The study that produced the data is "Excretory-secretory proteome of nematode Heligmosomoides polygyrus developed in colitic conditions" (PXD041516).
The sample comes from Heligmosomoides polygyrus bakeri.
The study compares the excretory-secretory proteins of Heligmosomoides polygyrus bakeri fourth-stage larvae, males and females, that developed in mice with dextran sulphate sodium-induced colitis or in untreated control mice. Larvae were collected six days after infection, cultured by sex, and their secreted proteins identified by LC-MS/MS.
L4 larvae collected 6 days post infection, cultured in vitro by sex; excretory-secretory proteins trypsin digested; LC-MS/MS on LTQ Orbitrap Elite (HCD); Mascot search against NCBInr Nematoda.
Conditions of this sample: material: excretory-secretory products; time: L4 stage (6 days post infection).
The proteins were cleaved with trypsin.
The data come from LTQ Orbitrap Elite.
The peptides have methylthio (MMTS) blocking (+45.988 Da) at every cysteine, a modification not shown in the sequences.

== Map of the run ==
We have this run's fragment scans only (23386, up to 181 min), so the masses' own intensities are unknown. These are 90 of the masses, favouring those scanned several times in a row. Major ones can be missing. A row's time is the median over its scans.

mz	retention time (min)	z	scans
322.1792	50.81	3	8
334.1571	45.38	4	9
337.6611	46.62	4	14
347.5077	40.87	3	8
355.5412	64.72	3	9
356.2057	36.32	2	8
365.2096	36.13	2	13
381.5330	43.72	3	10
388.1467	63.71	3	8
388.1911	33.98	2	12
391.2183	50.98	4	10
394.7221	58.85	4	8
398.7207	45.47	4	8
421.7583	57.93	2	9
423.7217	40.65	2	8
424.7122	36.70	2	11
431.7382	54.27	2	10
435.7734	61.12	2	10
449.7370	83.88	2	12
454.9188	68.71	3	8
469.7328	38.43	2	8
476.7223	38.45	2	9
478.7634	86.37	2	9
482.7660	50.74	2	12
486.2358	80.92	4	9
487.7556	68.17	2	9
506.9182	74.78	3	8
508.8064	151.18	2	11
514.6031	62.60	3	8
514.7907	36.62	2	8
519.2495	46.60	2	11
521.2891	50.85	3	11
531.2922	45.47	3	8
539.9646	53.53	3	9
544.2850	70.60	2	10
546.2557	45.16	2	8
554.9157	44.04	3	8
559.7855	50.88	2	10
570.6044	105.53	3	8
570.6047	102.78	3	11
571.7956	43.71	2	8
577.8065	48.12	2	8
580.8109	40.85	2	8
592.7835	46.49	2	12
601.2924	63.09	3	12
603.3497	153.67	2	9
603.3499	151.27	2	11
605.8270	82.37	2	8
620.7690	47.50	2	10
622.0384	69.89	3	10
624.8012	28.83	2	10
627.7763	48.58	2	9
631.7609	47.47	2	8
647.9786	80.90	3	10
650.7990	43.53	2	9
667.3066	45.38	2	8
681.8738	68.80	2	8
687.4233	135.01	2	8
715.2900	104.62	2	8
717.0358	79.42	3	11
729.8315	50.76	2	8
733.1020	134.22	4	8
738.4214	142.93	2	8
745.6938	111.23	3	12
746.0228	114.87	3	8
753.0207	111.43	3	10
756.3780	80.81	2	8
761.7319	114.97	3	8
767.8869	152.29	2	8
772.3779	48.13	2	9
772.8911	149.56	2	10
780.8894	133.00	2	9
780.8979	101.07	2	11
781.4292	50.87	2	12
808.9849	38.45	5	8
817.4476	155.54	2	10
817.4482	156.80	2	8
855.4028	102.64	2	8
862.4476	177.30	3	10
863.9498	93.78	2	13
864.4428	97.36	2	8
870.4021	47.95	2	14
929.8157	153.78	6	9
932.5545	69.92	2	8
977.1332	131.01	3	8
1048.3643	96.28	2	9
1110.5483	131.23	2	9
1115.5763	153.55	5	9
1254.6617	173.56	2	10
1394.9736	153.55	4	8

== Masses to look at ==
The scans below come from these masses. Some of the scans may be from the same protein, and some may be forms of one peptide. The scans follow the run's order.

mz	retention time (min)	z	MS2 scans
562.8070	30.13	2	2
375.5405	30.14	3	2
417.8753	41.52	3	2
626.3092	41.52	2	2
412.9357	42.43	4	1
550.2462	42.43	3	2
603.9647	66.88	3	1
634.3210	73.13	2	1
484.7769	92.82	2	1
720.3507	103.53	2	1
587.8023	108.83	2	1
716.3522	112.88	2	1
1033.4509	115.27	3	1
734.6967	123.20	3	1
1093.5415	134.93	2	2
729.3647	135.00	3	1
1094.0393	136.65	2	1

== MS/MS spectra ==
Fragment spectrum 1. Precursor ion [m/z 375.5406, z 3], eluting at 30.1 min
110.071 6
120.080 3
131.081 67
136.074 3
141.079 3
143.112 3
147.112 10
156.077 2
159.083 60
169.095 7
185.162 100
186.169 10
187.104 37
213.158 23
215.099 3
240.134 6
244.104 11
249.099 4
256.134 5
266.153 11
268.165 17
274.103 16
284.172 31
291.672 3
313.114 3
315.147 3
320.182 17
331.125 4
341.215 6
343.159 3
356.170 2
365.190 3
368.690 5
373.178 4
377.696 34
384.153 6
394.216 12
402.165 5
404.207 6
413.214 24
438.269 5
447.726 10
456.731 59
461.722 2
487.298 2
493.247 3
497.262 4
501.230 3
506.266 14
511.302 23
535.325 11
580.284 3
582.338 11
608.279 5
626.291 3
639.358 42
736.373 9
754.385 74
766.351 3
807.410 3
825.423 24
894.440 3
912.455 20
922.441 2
Fragment annotation: 147.112 -> y1 +K, 284.172 -> y2 +H, 511.302 -> y4 +VQ, 582.338 -> y5 +A, 291.672 -> y5 2+, 639.358 -> y6 +G, 320.182 -> y6 2+, 754.385 -> y7 +D, 377.696 -> y7 2+, 825.423 -> y8 +A, 413.214 -> y8 2+, 912.455 -> y9 +S, 456.731 -> y9 2+, 506.266 -> y10 2+ +V, 213.158 -> b2 +IV, 736.373 -> y7-H2O, 368.690 -> y7-H2O 2+, 807.410 -> y8-H2O, 404.207 -> y8-H2O 2+, 894.440 -> y9-H2O, 447.726 -> y9-H2O 2+, 497.262 -> y10-H2O 2+, 185.162 -> a2, 274.103 -> int SAD, 331.125 -> int SADG, 343.159 -> int DGAV, 110.071 -> imm H
Call: IVSADGAVQHK, 99%
Protein: Apyrase-3 (apy-3, G4WZX9)

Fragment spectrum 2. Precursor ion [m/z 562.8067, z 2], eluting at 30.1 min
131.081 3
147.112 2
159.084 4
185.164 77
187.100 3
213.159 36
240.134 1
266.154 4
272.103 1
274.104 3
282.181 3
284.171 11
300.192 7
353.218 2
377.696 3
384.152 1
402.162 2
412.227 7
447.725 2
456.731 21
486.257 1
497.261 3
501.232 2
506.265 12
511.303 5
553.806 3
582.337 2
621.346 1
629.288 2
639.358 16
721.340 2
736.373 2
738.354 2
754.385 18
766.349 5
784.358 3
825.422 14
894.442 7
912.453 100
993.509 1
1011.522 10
The same neutral mass as scan 1, at another charge and at about the same time. Shared peaks include scan 1's y5, y6, y7, y7 2+, y8, y9, y9 2+ and y10 2+.
Fragment annotation: 147.112 -> y1 +K, 284.171 -> y2 +H, 412.227 -> y3 +Q, 511.303 -> y4 +V, 582.337 -> y5 +A, 639.358 -> y6 +G, 754.385 -> y7 +D, 377.696 -> y7 2+, 825.422 -> y8 +A, 912.453 -> y9 +S, 456.731 -> y9 2+, 1011.522 -> y10 +V, 506.265 -> y10 2+, 213.159 -> b2 +IV, 300.192 -> b3 +S, 486.257 -> b5 +AD, 736.373 -> y7-H2O, 894.442 -> y9-H2O, 447.725 -> y9-H2O 2+, 993.509 -> y10-H2O, 497.261 -> y10-H2O 2+, 282.181 -> b3-H2O, 353.218 -> b4-H2O, 185.164 -> a2, 553.806 -> precursor-H2O 2+, 274.104 -> int SAD
Call: IVSADGAVQHK, 99%
Protein: Apyrase-3 (apy-3, G4WZX9)

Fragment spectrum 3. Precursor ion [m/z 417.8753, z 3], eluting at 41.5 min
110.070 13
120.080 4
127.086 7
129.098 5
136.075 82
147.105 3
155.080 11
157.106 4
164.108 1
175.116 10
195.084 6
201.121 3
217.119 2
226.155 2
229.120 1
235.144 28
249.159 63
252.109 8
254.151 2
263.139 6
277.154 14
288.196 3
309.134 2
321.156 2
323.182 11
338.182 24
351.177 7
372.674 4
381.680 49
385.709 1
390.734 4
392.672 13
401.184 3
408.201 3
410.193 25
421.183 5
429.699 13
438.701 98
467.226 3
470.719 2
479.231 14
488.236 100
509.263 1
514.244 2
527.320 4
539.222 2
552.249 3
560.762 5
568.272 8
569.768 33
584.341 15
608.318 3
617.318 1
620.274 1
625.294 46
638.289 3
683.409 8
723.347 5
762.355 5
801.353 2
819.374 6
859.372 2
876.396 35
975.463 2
Fragment annotation: 338.182 -> y2 +YR, 467.226 -> y3 +E, 568.272 -> y4 +T, 625.294 -> y5 +G, 762.355 -> y6 +H, 381.680 -> y6 2+, 819.374 -> y7 +G, 410.193 -> y7 2+, 876.396 -> y8 +G, 438.701 -> y8 2+, 975.463 -> y9 +V, 488.236 -> y9 2+, 569.768 -> y10 2+ +Y, 277.154 -> b2 +LY, 321.156 -> y2-NH3, 372.674 -> y6-H2O 2+, 401.184 -> y7-H2O 2+, 859.372 -> y8-NH3, 429.699 -> y8-H2O 2+, 479.231 -> y9-H2O 2+, 560.762 -> y10-H2O 2+, 249.159 -> a2, 235.144 -> int YV-CO, 252.109 -> int GGH, 263.139 -> int YV, 351.177 -> int VGGH, 110.070 -> imm H, 136.075 -> imm Y
Call: LYVGGHGTEYR, 99%
Protein: Apyrase-3 (apy-3, G4WZX9)

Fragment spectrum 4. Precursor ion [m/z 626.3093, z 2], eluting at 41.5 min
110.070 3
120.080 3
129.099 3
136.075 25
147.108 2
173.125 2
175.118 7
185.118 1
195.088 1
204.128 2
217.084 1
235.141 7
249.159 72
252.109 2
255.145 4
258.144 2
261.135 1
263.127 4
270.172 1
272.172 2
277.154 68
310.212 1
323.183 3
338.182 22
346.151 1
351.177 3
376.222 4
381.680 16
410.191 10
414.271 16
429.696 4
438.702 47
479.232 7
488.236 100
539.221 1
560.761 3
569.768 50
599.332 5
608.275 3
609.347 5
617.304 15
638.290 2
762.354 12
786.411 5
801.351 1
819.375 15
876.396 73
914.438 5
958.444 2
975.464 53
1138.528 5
Same neutral mass as scan 3, at another charge and at about the same time. Recurring here: that scan's y6 2+, y7, y7 2+, y8, y8 2+, y9, y9 2+ and y10 2+.
Fragment annotation: 175.118 -> y1 +R, 338.182 -> y2 +Y, 762.354 -> y6, 381.680 -> y6 2+, 819.375 -> y7 +G, 410.191 -> y7 2+, 876.396 -> y8 +G, 438.702 -> y8 2+, 975.464 -> y9 +V, 488.236 -> y9 2+, 1138.528 -> y10 +Y, 569.768 -> y10 2+, 277.154 -> b2 +LY, 376.222 -> b3 +V, 914.438 -> b9, 429.696 -> y8-H2O 2+, 958.444 -> y9-NH3, 479.232 -> y9-H2O 2+, 560.761 -> y10-H2O 2+, 249.159 -> a2, 617.304 -> precursor-H2O 2+, 195.088 -> int GH, 252.109 -> int GGH, 351.177 -> int VGGH, 110.070 -> imm H, 136.075 -> imm Y
Call: LYVGGHGTEYR, 99%
Protein: Apyrase-3 (apy-3, G4WZX9)

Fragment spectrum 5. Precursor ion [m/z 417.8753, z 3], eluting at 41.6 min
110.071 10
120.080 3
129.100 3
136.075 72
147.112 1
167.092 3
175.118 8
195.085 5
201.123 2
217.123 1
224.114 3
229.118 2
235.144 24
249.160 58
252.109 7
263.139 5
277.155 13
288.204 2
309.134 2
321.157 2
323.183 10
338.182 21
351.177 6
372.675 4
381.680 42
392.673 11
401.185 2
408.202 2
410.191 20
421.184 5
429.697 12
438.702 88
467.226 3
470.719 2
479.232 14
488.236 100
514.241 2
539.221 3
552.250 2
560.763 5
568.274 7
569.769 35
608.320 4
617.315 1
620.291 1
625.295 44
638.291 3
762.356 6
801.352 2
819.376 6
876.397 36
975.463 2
Same precursor as scan 3 and at about the same time. Recurring here: that scan's y6 2+, y7, y7 2+, y8, y8 2+, y9, y9 2+ and y10 2+.
Fragment annotation: 175.118 -> y1 +R, 338.182 -> y2 +Y, 467.226 -> y3 +E, 568.274 -> y4 +T, 625.295 -> y5 +G, 762.356 -> y6 +H, 381.680 -> y6 2+, 819.376 -> y7 +G, 410.191 -> y7 2+, 876.397 -> y8 +G, 438.702 -> y8 2+, 975.463 -> y9 +V, 488.236 -> y9 2+, 569.769 -> y10 2+ +Y, 277.155 -> b2 +LY, 321.157 -> y2-NH3, 372.675 -> y6-H2O 2+, 401.185 -> y7-H2O 2+, 429.697 -> y8-H2O 2+, 479.232 -> y9-H2O 2+, 560.763 -> y10-H2O 2+, 249.160 -> a2, 235.144 -> int YV-CO, 252.109 -> int GGH, 263.139 -> int YV, 351.177 -> int VGGH, 110.071 -> imm H, 136.075 -> imm Y
Call: LYVGGHGTEYR, 99%
Protein: Apyrase-3 (apy-3, G4WZX9)

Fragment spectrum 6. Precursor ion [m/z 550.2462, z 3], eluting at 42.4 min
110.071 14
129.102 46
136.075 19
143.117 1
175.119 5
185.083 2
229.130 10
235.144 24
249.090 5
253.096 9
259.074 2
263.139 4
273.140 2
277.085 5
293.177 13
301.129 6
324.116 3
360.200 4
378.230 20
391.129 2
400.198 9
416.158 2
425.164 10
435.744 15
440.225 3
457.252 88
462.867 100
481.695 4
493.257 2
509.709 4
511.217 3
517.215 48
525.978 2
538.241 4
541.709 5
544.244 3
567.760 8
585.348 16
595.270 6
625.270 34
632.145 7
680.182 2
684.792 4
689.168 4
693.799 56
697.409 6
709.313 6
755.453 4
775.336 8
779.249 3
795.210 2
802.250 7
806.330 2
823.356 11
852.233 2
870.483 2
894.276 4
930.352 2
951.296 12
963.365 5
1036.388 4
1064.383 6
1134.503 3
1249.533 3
Fragment annotation: 175.119 -> y1 +R, 360.200 -> y3 +GQ, 457.252 -> y4 +P, 229.130 -> y4 2+, 585.348 -> y5 +K, 293.177 -> y5 2+, 755.453 -> y7 +GI, 378.230 -> y7 2+, 870.483 -> y8 +D, 435.744 -> y8 2+, 493.257 -> y9 2+ +D, 1134.503 -> y10 +C, 567.760 -> y10 2+, 1249.533 -> y11 +D, 625.270 -> y11 2+, 693.799 -> y12 2+ +H, 462.867 -> y12 3+, 775.336 -> y13 2+ +Y, 263.139 -> b2 +VY, 400.198 -> b3 +H, 779.249 -> b6 +DCD, 894.276 -> b7 +D, 951.296 -> b8 +G, 1064.383 -> b9 +I, 440.225 -> y4-NH3, 684.792 -> y12-H2O 2+, 235.144 -> a2, 1036.388 -> a9, 544.244 -> precursor-H2O 3+, 301.129 -> int YH, 416.158 -> int YHD, 110.071 -> imm H, 136.075 -> imm Y
Call: VYHDCDDGIKPGQR, 99%
Protein: Transthyretin-like family protein (HPBE_LOCUS19163, A0A183GAT9)

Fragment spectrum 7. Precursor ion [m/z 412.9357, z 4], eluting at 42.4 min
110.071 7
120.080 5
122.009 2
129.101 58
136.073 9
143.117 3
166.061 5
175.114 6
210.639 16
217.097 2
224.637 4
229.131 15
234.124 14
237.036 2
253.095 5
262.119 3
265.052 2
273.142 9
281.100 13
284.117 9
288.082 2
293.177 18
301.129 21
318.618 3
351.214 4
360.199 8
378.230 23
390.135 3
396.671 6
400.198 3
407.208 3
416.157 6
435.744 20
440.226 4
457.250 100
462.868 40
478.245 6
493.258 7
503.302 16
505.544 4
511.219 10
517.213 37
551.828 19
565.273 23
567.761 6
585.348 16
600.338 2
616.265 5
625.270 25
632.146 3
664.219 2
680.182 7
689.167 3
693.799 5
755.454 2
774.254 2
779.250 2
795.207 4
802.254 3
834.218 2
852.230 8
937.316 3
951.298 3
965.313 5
The same neutral mass as scan 6, at another charge and at about the same time. The peaks in common include that scan's y7, y7 2+, y8 2+, y9 2+, y10 2+, y11 2+, y12 2+ and y12 3+.
Fragment annotation: 360.199 -> y3 +GQR, 457.250 -> y4 +P, 229.131 -> y4 2+, 585.348 -> y5 +K, 293.177 -> y5 2+, 755.454 -> y7 +GI, 378.230 -> y7 2+, 435.744 -> y8 2+ +D, 493.258 -> y9 2+ +D, 567.761 -> y10 2+ +C, 625.270 -> y11 2+ +D, 693.799 -> y12 2+ +H, 462.868 -> y12 3+, 400.198 -> b3 +VYH, 664.219 -> b5 +DC, 779.250 -> b6 +D, 951.298 -> b8 +DG, 440.226 -> y4-NH3, 616.265 -> y11-H2O 2+, 253.095 -> int HD, 288.082 -> int DDG, 301.129 -> int YH, 416.157 -> int YHD, 110.071 -> imm H, 136.073 -> imm Y
Call: VYHDCDDGIKPGQR, 99%
Protein: Transthyretin-like family protein (HPBE_LOCUS19163, A0A183GAT9)

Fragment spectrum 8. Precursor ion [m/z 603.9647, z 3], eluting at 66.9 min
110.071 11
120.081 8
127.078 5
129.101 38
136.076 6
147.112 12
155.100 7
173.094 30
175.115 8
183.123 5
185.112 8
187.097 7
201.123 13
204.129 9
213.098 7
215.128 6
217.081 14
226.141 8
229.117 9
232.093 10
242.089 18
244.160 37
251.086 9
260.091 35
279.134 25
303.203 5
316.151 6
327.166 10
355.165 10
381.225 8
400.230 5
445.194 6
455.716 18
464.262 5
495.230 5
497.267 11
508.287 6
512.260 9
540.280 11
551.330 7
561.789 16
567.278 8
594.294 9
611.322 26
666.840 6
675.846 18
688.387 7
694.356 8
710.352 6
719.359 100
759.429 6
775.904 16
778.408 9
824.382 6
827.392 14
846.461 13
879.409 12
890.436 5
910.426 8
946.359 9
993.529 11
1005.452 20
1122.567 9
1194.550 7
Fragment annotation: 147.112 -> y1 +K, 381.225 -> y3 +HP, 551.330 -> y5 +AV, 688.387 -> y6 +H, 759.429 -> y7 +A, 846.461 -> y8 +S, 993.529 -> y9 +F, 497.267 -> y9 2+, 1122.567 -> y10 +E, 561.789 -> y10 2+, 611.322 -> y11 2+ +V, 675.846 -> y12 2+ +E, 719.359 -> y13 2+ +S, 775.904 -> y14 2+ +I, 260.091 -> b3 +DGS, 129.101 -> y1-H2O, 666.840 -> y12-H2O 2+, 710.352 -> y13-H2O 2+, 355.165 -> b4-H2O, 232.093 -> a3, 201.123 -> int SI, 217.081 -> int SE, 229.117 -> int EV, 316.151 -> int SEV, 445.194 -> int SEVE, 110.071 -> imm H, 120.081 -> imm F
Call: DGSISEVEFSAHAVHPK, 99%
Protein: Queuosine 5'-phosphate N-glycosylase/hydrolase (HPBE_LOCUS9900, A0A3P7Y6J9)

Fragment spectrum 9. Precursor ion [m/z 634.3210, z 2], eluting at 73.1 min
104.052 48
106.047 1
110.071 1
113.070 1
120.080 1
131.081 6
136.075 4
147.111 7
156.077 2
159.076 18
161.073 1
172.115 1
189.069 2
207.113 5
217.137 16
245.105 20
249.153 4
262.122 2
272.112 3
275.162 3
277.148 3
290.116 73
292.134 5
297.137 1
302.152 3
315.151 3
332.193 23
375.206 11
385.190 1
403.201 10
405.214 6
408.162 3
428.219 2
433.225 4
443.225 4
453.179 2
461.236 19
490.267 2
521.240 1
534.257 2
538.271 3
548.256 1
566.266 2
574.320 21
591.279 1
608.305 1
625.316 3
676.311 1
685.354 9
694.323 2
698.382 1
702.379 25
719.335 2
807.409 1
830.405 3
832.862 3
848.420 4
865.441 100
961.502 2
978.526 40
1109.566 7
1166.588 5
Fragment annotation: 147.111 -> y1 +K, 332.193 -> y3 +GQ, 461.236 -> y4 +E, 574.320 -> y5 +I, 702.379 -> y6 +Q, 865.441 -> y7 +Y, 433.225 -> y7 2+, 978.526 -> y8 +I, 1109.566 -> y9 +M, 1166.588 -> y10 +G, 159.076 -> b2 +TG, 290.116 -> b3 +M, 403.201 -> b4 +I, 566.266 -> b5 +Y, 694.323 -> b6 +Q, 807.409 -> b7 +I, 443.225 -> y4-H2O, 685.354 -> y6-NH3, 848.420 -> y7-NH3, 961.502 -> y8-NH3, 385.190 -> b4-H2O, 548.256 -> b5-H2O, 676.311 -> b6-H2O, 131.081 -> a2, 262.122 -> a3, 375.206 -> a4, 538.271 -> a5, 625.316 -> precursor-H2O 2+, 161.073 -> int GM-CO, 189.069 -> int GM, 302.152 -> int GMI, 405.214 -> int IYQ, 534.257 -> int YQIE, 104.052 -> imm M, 136.075 -> imm Y
Call: TGMIYQIEGQK, 99%
Protein: Apyrase-3 (apy-3, G4WZX9)

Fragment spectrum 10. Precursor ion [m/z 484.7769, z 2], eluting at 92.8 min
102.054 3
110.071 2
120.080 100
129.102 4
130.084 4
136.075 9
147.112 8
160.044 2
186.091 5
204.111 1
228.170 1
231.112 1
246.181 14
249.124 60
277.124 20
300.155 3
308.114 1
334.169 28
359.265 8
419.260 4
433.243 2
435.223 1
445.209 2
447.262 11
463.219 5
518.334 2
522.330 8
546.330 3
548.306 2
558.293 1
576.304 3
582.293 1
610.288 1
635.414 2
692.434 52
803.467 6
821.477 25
Fragment annotation: 147.112 -> y1 +K, 246.181 -> y2 +V, 359.265 -> y3 +I, 522.330 -> y4 +Y, 635.414 -> y5 +L, 692.434 -> y6 +G, 821.477 -> y7 +E, 610.288 -> b5, 129.102 -> y1-H2O, 130.084 -> y1-NH3, 228.170 -> y2-H2O, 803.467 -> y7-H2O, 249.124 -> a2, 582.293 -> a5, 300.155 -> int EGL, 447.262 -> int GLYI, 463.219 -> int EGLY, 102.054 -> imm E, 120.080 -> imm F, 136.075 -> imm Y
Call: FEGLYIVK, 99%
Protein: Apyrase-3 (apy-3, G4WZX9)

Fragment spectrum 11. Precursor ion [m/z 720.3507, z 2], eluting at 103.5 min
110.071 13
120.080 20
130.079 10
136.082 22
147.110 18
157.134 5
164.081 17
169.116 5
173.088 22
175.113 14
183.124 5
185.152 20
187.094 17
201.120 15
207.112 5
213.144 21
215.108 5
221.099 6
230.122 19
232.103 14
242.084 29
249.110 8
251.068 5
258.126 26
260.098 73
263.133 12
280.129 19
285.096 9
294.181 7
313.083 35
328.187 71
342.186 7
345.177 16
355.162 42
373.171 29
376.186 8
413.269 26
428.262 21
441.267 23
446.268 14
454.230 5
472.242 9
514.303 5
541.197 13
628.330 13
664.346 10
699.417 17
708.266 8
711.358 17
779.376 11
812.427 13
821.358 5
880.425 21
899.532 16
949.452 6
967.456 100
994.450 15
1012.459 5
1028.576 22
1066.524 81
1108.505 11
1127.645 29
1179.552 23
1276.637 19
Fragment annotation: 664.346 -> y5, 779.376 -> y6 +D, 880.425 -> y7 +T, 967.456 -> y8 +S, 1066.524 -> y9 +V, 373.171 -> b4, 472.242 -> b5 +V, 949.452 -> y8-H2O, 355.162 -> b4-H2O, 454.230 -> b5-H2O, 345.177 -> a4
Call: DGSIVSTDSMWIK selected as M+1, 99%
Protein: Apyrase-3 (apy-3, G4WZX9)

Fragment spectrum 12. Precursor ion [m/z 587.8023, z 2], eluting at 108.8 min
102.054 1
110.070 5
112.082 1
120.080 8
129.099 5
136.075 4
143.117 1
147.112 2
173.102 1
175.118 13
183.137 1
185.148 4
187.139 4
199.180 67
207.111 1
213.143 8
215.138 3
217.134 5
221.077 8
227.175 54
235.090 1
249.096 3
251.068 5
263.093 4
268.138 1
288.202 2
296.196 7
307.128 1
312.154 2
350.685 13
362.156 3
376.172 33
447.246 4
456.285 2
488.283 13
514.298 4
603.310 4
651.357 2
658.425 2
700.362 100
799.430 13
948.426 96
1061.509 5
Fragment annotation: 175.118 -> y1 +R, 488.283 -> y4 +VVD, 603.310 -> y5 +D, 700.362 -> y6 +P, 350.685 -> y6 2+, 799.430 -> y7 +V, 948.426 -> y8 +C, 1061.509 -> y9 +I, 227.175 -> b2 +LI, 376.172 -> b3 +C, 199.180 -> a2, 312.154 -> int VPD, 362.156 -> int ICV
Call: LICVPDVVDR, 99%
Protein: Apyrase-3 (apy-3, G4WZX9)

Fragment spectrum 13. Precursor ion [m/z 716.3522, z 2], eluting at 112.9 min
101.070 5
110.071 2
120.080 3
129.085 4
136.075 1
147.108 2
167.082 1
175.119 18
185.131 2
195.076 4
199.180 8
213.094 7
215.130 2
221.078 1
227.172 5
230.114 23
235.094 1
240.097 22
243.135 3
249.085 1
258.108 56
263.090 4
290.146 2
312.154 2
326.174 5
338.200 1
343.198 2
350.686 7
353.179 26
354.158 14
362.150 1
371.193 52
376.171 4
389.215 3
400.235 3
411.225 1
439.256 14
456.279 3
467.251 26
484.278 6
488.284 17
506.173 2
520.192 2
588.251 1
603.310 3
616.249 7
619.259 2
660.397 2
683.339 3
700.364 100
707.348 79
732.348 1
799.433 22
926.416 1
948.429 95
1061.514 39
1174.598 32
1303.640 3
Relative to scan 12, this peptide measures about 257.10 Da heavier. Shared peaks include scan 12's y1, y4, y5, y6, y6 2+, y7, y8 and y9. Moved by the same mass: that scan's b2 to 484.278 (b4 here).
Fragment annotation: 175.119 -> y1 +R, 290.146 -> y2 +D, 389.215 -> y3 +V, 488.284 -> y4 +V, 603.310 -> y5 +D, 700.364 -> y6 +P, 350.686 -> y6 2+, 799.433 -> y7 +V, 948.429 -> y8 +C, 1061.514 -> y9 +I, 1174.598 -> y10 +L, 1303.640 -> y11 +E, 258.108 -> b2 +QE, 371.193 -> b3 +L, 484.278 -> b4 +I, 732.348 -> b6 +CV, 683.339 -> y6-NH3, 240.097 -> b2-H2O, 353.179 -> b3-H2O, 467.251 -> b4-NH3, 616.249 -> b5-NH3, 926.416 -> b8-H2O, 101.070 -> a1, 230.114 -> a2, 343.198 -> a3, 456.279 -> a4, 707.348 -> precursor-H2O 2+, 235.094 -> int IC-CO, 243.135 -> int EL, 263.090 -> int IC, 312.154 -> int VPD, 376.171 -> int LIC, 411.225 -> int VPDV
Call: QELICVPDVVDR, 99%
Protein: Apyrase-3 (apy-3, G4WZX9)

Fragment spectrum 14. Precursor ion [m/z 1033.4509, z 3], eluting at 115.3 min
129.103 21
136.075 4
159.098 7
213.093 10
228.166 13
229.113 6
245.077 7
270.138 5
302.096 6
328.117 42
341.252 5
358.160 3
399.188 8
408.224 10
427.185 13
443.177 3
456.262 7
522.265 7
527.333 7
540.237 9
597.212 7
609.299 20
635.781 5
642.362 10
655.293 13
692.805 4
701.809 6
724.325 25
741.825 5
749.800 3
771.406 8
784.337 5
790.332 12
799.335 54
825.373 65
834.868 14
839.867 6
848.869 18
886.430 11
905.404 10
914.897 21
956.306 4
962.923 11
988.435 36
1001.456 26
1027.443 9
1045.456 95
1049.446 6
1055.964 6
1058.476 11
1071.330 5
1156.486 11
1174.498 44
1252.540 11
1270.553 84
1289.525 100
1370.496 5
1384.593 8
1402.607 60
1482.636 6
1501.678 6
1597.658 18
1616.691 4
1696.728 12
Fragment annotation: 408.224 -> y4, 522.265 -> y5 +N, 609.299 -> y6 +S, 724.325 -> y7 +D, 825.373 -> y8 +T, 988.435 -> y9 +Y, 1045.456 -> y10 +G, 1174.498 -> y11 +E, 1289.525 -> y12 +D, 1402.607 -> y13 +L, 701.809 -> y13 2+, 1501.678 -> y14 +V, 1616.691 -> y15 +D, 914.897 -> y17 2+ +PD, 1049.446 -> y20 2+ +GPD, 341.252 -> b3 +VKL, 527.333 -> b4 +W, 642.362 -> b5 +D, 771.406 -> b6 +E, 886.430 -> b7 +D, 1001.456 -> b8 +D, 1058.476 -> b9 +G, 1270.553 -> b11 +PD, 635.781 -> b11 2+, 1482.636 -> b13 +PD, 741.825 -> b13 2+, 1597.658 -> b14 +D, 799.335 -> b14 2+, 1696.728 -> b15 +V, 848.869 -> b15 2+, 905.404 -> b16 2+ +L, 962.923 -> b17 2+ +D, 1027.443 -> b18 2+ +E, 1055.964 -> b19 2+ +G, 129.103 -> y1-H2O, 1156.486 -> y11-H2O, 1384.593 -> y13-H2O, 692.805 -> y13-H2O 2+, 1252.540 -> b11-H2O, 790.332 -> b14-H2O 2+, 839.867 -> b15-H2O 2+, 245.077 -> int DE, 302.096 -> int DEG, 358.160 -> int LDE, 655.293 -> int PDDVLD, 136.075 -> imm Y
Call: VKLWDEDDGPDPDDVLDEGYTDSNGGFK, 99%
Protein: Transthyretin-like family protein (HPBE_LOCUS19163, A0A183GAT9)

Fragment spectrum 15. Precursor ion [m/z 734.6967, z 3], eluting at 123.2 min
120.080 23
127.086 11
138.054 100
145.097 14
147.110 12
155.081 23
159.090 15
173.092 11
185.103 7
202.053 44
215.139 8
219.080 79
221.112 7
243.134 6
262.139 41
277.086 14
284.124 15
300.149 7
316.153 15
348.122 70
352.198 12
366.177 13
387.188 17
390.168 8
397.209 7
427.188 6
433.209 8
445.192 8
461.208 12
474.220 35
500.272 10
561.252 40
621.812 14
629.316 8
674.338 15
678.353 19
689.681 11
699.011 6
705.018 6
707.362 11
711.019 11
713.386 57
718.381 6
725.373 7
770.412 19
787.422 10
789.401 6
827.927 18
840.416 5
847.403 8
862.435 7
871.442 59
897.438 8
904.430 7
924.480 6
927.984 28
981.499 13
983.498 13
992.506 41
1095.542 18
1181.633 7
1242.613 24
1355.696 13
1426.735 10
Fragment annotation: 262.139 -> y2 +DK, 474.220 -> y4 +PD, 561.252 -> y5 +S, 674.338 -> y6 +I, 787.422 -> y7 +L, 924.480 -> y8 +H, 981.499 -> y9 +G, 1095.542 -> y10 +N, 1242.613 -> y11 +F, 621.812 -> y11 2+, 1355.696 -> y12 +L, 678.353 -> y12 2+, 1426.735 -> y13 +A, 770.412 -> y14 2+ +L, 827.927 -> y15 2+ +D, 871.442 -> y16 2+ +S, 927.984 -> y17 2+ +L, 992.506 -> y18 2+ +E, 711.019 -> y19 3+ +M[Oxidation], 219.080 -> b2 +AM[Oxidation], 348.122 -> b3 +E, 461.208 -> b4 +L, 862.435 -> y16-H2O 2+, 983.498 -> y18-H2O 2+, 155.081 -> b2-CH4SO, 284.124 -> b3-CH4SO, 397.209 -> b4-CH4SO, 433.209 -> a4, 215.139 -> int EL-CO, 243.134 -> int EL, 277.086 -> int M[Oxidation]E, 316.153 -> int LSD, 387.188 -> int SDLA, 390.168 -> int M[Oxidation]EL, 445.192 -> int ELSD, 120.080 -> imm F
Call: AM[Oxidation]ELSDLALFNGHLISPDDK, 99%
Protein: Apyrase-3 (apy-3, G4WZX9)

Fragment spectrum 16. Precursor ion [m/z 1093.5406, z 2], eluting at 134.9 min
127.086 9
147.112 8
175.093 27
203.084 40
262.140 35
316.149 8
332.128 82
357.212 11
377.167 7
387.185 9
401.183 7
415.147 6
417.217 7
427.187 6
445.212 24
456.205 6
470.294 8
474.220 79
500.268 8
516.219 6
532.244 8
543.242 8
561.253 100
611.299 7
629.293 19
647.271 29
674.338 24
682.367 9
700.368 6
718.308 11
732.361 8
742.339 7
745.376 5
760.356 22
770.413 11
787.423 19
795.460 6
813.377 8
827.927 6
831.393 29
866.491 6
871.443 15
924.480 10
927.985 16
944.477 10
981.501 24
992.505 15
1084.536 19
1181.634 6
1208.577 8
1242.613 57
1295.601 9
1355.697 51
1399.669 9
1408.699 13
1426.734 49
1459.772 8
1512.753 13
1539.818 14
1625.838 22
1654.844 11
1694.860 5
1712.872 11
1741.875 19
Compared with scan 15, the neutral mass is about 16.00 Da lighter. Recurring here: scan 15's y11, y12, y13, y14 2+, y15 2+, y16 2+, y17 2+ and y18 2+. Moved by the same mass: that scan's b2 to 203.084, b3 to 332.128, b4 to 445.212.
Fragment annotation: 147.112 -> y1 +K, 262.140 -> y2 +D, 377.167 -> y3 +D, 474.220 -> y4 +P, 561.253 -> y5 +S, 674.338 -> y6 +I, 787.423 -> y7 +L, 924.480 -> y8 +H, 981.501 -> y9 +G, 1242.613 -> y11 +FN, 1355.697 -> y12 +L, 1426.734 -> y13 +A, 1539.818 -> y14 +L, 770.413 -> y14 2+, 1654.844 -> y15 +D, 827.927 -> y15 2+, 1741.875 -> y16 +S, 871.443 -> y16 2+, 927.985 -> y17 2+ +L, 992.505 -> y18 2+ +E, 203.084 -> b2 +AM, 332.128 -> b3 +E, 445.212 -> b4 +L, 532.244 -> b5 +S, 647.271 -> b6 +D, 760.356 -> b7 +L, 831.393 -> b8 +A, 944.477 -> b9 +L, 1399.669 -> b13, 1512.753 -> b14 +L, 1625.838 -> b15 +I, 1712.872 -> b16 +S, 456.205 -> y4-H2O, 543.242 -> y5-H2O, 742.339 -> b7-H2O, 813.377 -> b8-H2O, 1694.860 -> b16-H2O, 175.093 -> a2, 417.217 -> a4, 732.361 -> a7, 1084.536 -> precursor-H2O 2+, 316.149 -> int LSD, 387.185 -> int SDLA, 415.147 -> int SPDD
Call: AMELSDLALFNGHLISPDDK, 99%
Protein: Apyrase-3 (apy-3, G4WZX9)

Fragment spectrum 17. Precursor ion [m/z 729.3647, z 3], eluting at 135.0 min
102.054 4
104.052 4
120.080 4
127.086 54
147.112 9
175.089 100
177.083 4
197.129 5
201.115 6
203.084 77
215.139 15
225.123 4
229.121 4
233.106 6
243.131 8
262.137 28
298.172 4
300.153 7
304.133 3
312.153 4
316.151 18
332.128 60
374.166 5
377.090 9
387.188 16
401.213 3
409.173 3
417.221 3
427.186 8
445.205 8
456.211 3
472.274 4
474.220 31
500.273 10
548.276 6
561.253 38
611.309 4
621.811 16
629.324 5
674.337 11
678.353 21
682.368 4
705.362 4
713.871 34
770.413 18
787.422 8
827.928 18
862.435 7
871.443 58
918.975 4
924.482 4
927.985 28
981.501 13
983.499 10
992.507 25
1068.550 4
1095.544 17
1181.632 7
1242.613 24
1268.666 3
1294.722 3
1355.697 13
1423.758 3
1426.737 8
The same neutral mass as scan 16, at another charge and at about the same time. Shared peaks include that scan's y11, y12, y13, y14 2+, y15 2+, y16 2+, y17 2+ and y18 2+.
Fragment annotation: 147.112 -> y1 +K, 262.137 -> y2 +D, 474.220 -> y4 +PD, 561.253 -> y5 +S, 674.337 -> y6 +I, 787.422 -> y7 +L, 924.482 -> y8 +H, 981.501 -> y9 +G, 1095.544 -> y10 +N, 548.276 -> y10 2+, 1242.613 -> y11 +F, 621.811 -> y11 2+, 1355.697 -> y12 +L, 678.353 -> y12 2+, 1426.737 -> y13 +A, 713.871 -> y13 2+, 770.413 -> y14 2+ +L, 827.928 -> y15 2+ +D, 871.443 -> y16 2+ +S, 927.985 -> y17 2+ +L, 992.507 -> y18 2+ +E, 203.084 -> b2 +AM, 332.128 -> b3 +E, 456.211 -> y4-H2O, 705.362 -> y13-NH3 2+, 862.435 -> y16-H2O 2+, 918.975 -> y17-H2O 2+, 983.499 -> y18-H2O 2+, 175.089 -> a2, 304.133 -> a3, 229.121 -> int DL, 316.151 -> int LSD, 387.188 -> int SDLA, 102.054 -> imm E, 104.052 -> imm M, 120.080 -> imm F
Call: AMELSDLALFNGHLISPDDK, 99%
Protein: Apyrase-3 (apy-3, G4WZX9)

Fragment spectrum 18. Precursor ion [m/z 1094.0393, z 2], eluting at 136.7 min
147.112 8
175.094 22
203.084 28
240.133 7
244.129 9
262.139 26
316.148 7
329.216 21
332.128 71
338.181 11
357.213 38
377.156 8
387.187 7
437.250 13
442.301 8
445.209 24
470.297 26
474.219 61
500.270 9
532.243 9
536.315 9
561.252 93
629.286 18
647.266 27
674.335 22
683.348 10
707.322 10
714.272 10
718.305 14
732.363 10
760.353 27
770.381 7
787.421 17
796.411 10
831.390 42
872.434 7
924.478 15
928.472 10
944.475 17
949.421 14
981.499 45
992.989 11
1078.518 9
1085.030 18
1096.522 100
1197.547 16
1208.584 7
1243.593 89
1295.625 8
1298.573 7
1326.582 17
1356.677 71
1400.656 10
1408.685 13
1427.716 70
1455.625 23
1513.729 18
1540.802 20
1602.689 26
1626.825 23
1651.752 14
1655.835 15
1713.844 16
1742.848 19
Compared with scan 17, the neutral mass is about 0.99 Da heavier. Shared peaks include scan 17's y1, y2, y4, y5, y6, y7, y8 and y9. Shifted by that mass, divided by the ion's charge: that scan's y10 to 1096.522, y11 to 1243.593, y12 to 1356.677, y13 to 1427.716, y17 2+ to 928.472.
Fragment annotation: 147.112 -> y1 +K, 262.139 -> y2 +D, 474.219 -> y4 +PD, 561.252 -> y5 +S, 674.335 -> y6 +I, 787.421 -> y7 +L, 924.478 -> y8 +H, 981.499 -> y9 +G, 1096.522 -> y10 +N[Deamidated], 1243.593 -> y11 +F, 1356.677 -> y12 +L, 1427.716 -> y13 +A, 1540.802 -> y14 +L, 1655.835 -> y15 +D, 1742.848 -> y16 +S, 928.472 -> y17 2+ +L, 992.989 -> y18 2+ +E, 203.084 -> b2 +AM, 332.128 -> b3 +E, 445.209 -> b4 +L, 532.243 -> b5 +S, 647.266 -> b6 +D, 760.353 -> b7 +L, 831.390 -> b8 +A, 944.475 -> b9 +L, 1400.656 -> b13, 1513.729 -> b14 +L, 1626.825 -> b15 +I, 1713.844 -> b16 +S, 244.129 -> y2-H2O, 770.381 -> y7-NH3, 1078.518 -> y10-H2O, 732.363 -> a7, 1085.030 -> precursor-H2O 2+, 316.148 -> int LSD, 387.187 -> int SDLA
Call: AMELSDLALFN[Deamidated]GHLISPDDK, 99%
Protein: Apyrase-3 (apy-3, G4WZX9)

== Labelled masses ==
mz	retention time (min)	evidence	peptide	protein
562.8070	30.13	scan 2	IVSADGAVQHK	apy-3
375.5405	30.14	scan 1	IVSADGAVQHK	apy-3
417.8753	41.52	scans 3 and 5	LYVGGHGTEYR	apy-3
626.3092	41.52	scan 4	LYVGGHGTEYR	apy-3
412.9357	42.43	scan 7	VYHDCDDGIKPGQR	Transthyretin-like family protein (A0A183GAT9)
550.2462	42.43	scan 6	VYHDCDDGIKPGQR	Transthyretin-like family protein (A0A183GAT9)
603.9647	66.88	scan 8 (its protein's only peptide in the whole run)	DGSISEVEFSAHAVHPK	Queuosine 5'-phosphate N-glycosylase/hydrolase (A0A3P7Y6J9) (rests on one peptide)
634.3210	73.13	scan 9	TGMIYQIEGQK	apy-3
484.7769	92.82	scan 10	FEGLYIVK	apy-3
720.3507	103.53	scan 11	DGSIVSTDSMWIK selected as M+1	apy-3
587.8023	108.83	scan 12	LICVPDVVDR	apy-3
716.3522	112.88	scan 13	QELICVPDVVDR	apy-3
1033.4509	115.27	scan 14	VKLWDEDDGPDPDDVLDEGYTDSNGGFK	Transthyretin-like family protein (A0A183GAT9)
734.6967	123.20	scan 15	AM[Oxidation]ELSDLALFNGHLISPDDK	apy-3
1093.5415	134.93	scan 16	AMELSDLALFNGHLISPDDK	apy-3
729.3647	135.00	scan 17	AMELSDLALFNGHLISPDDK	apy-3
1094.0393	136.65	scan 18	AMELSDLALFN[Deamidated]GHLISPDDK	apy-3

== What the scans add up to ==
- Scans 1, 2, 3, 4, 5, 9, 10, 11, 12, 13, 15, 16, 17 and 18: 8 peptides of Apyrase-3 (apy-3, G4WZX9). These scans cover residues 28-39, 102-132, 162-172, 175-198 and 335-342 of its 343 residues.
- Scans 6, 7 and 14: 2 peptides of Transthyretin-like family protein (HPBE_LOCUS19163, A0A183GAT9). These scans cover residues 39-66 and 83-96 of its 136 residues.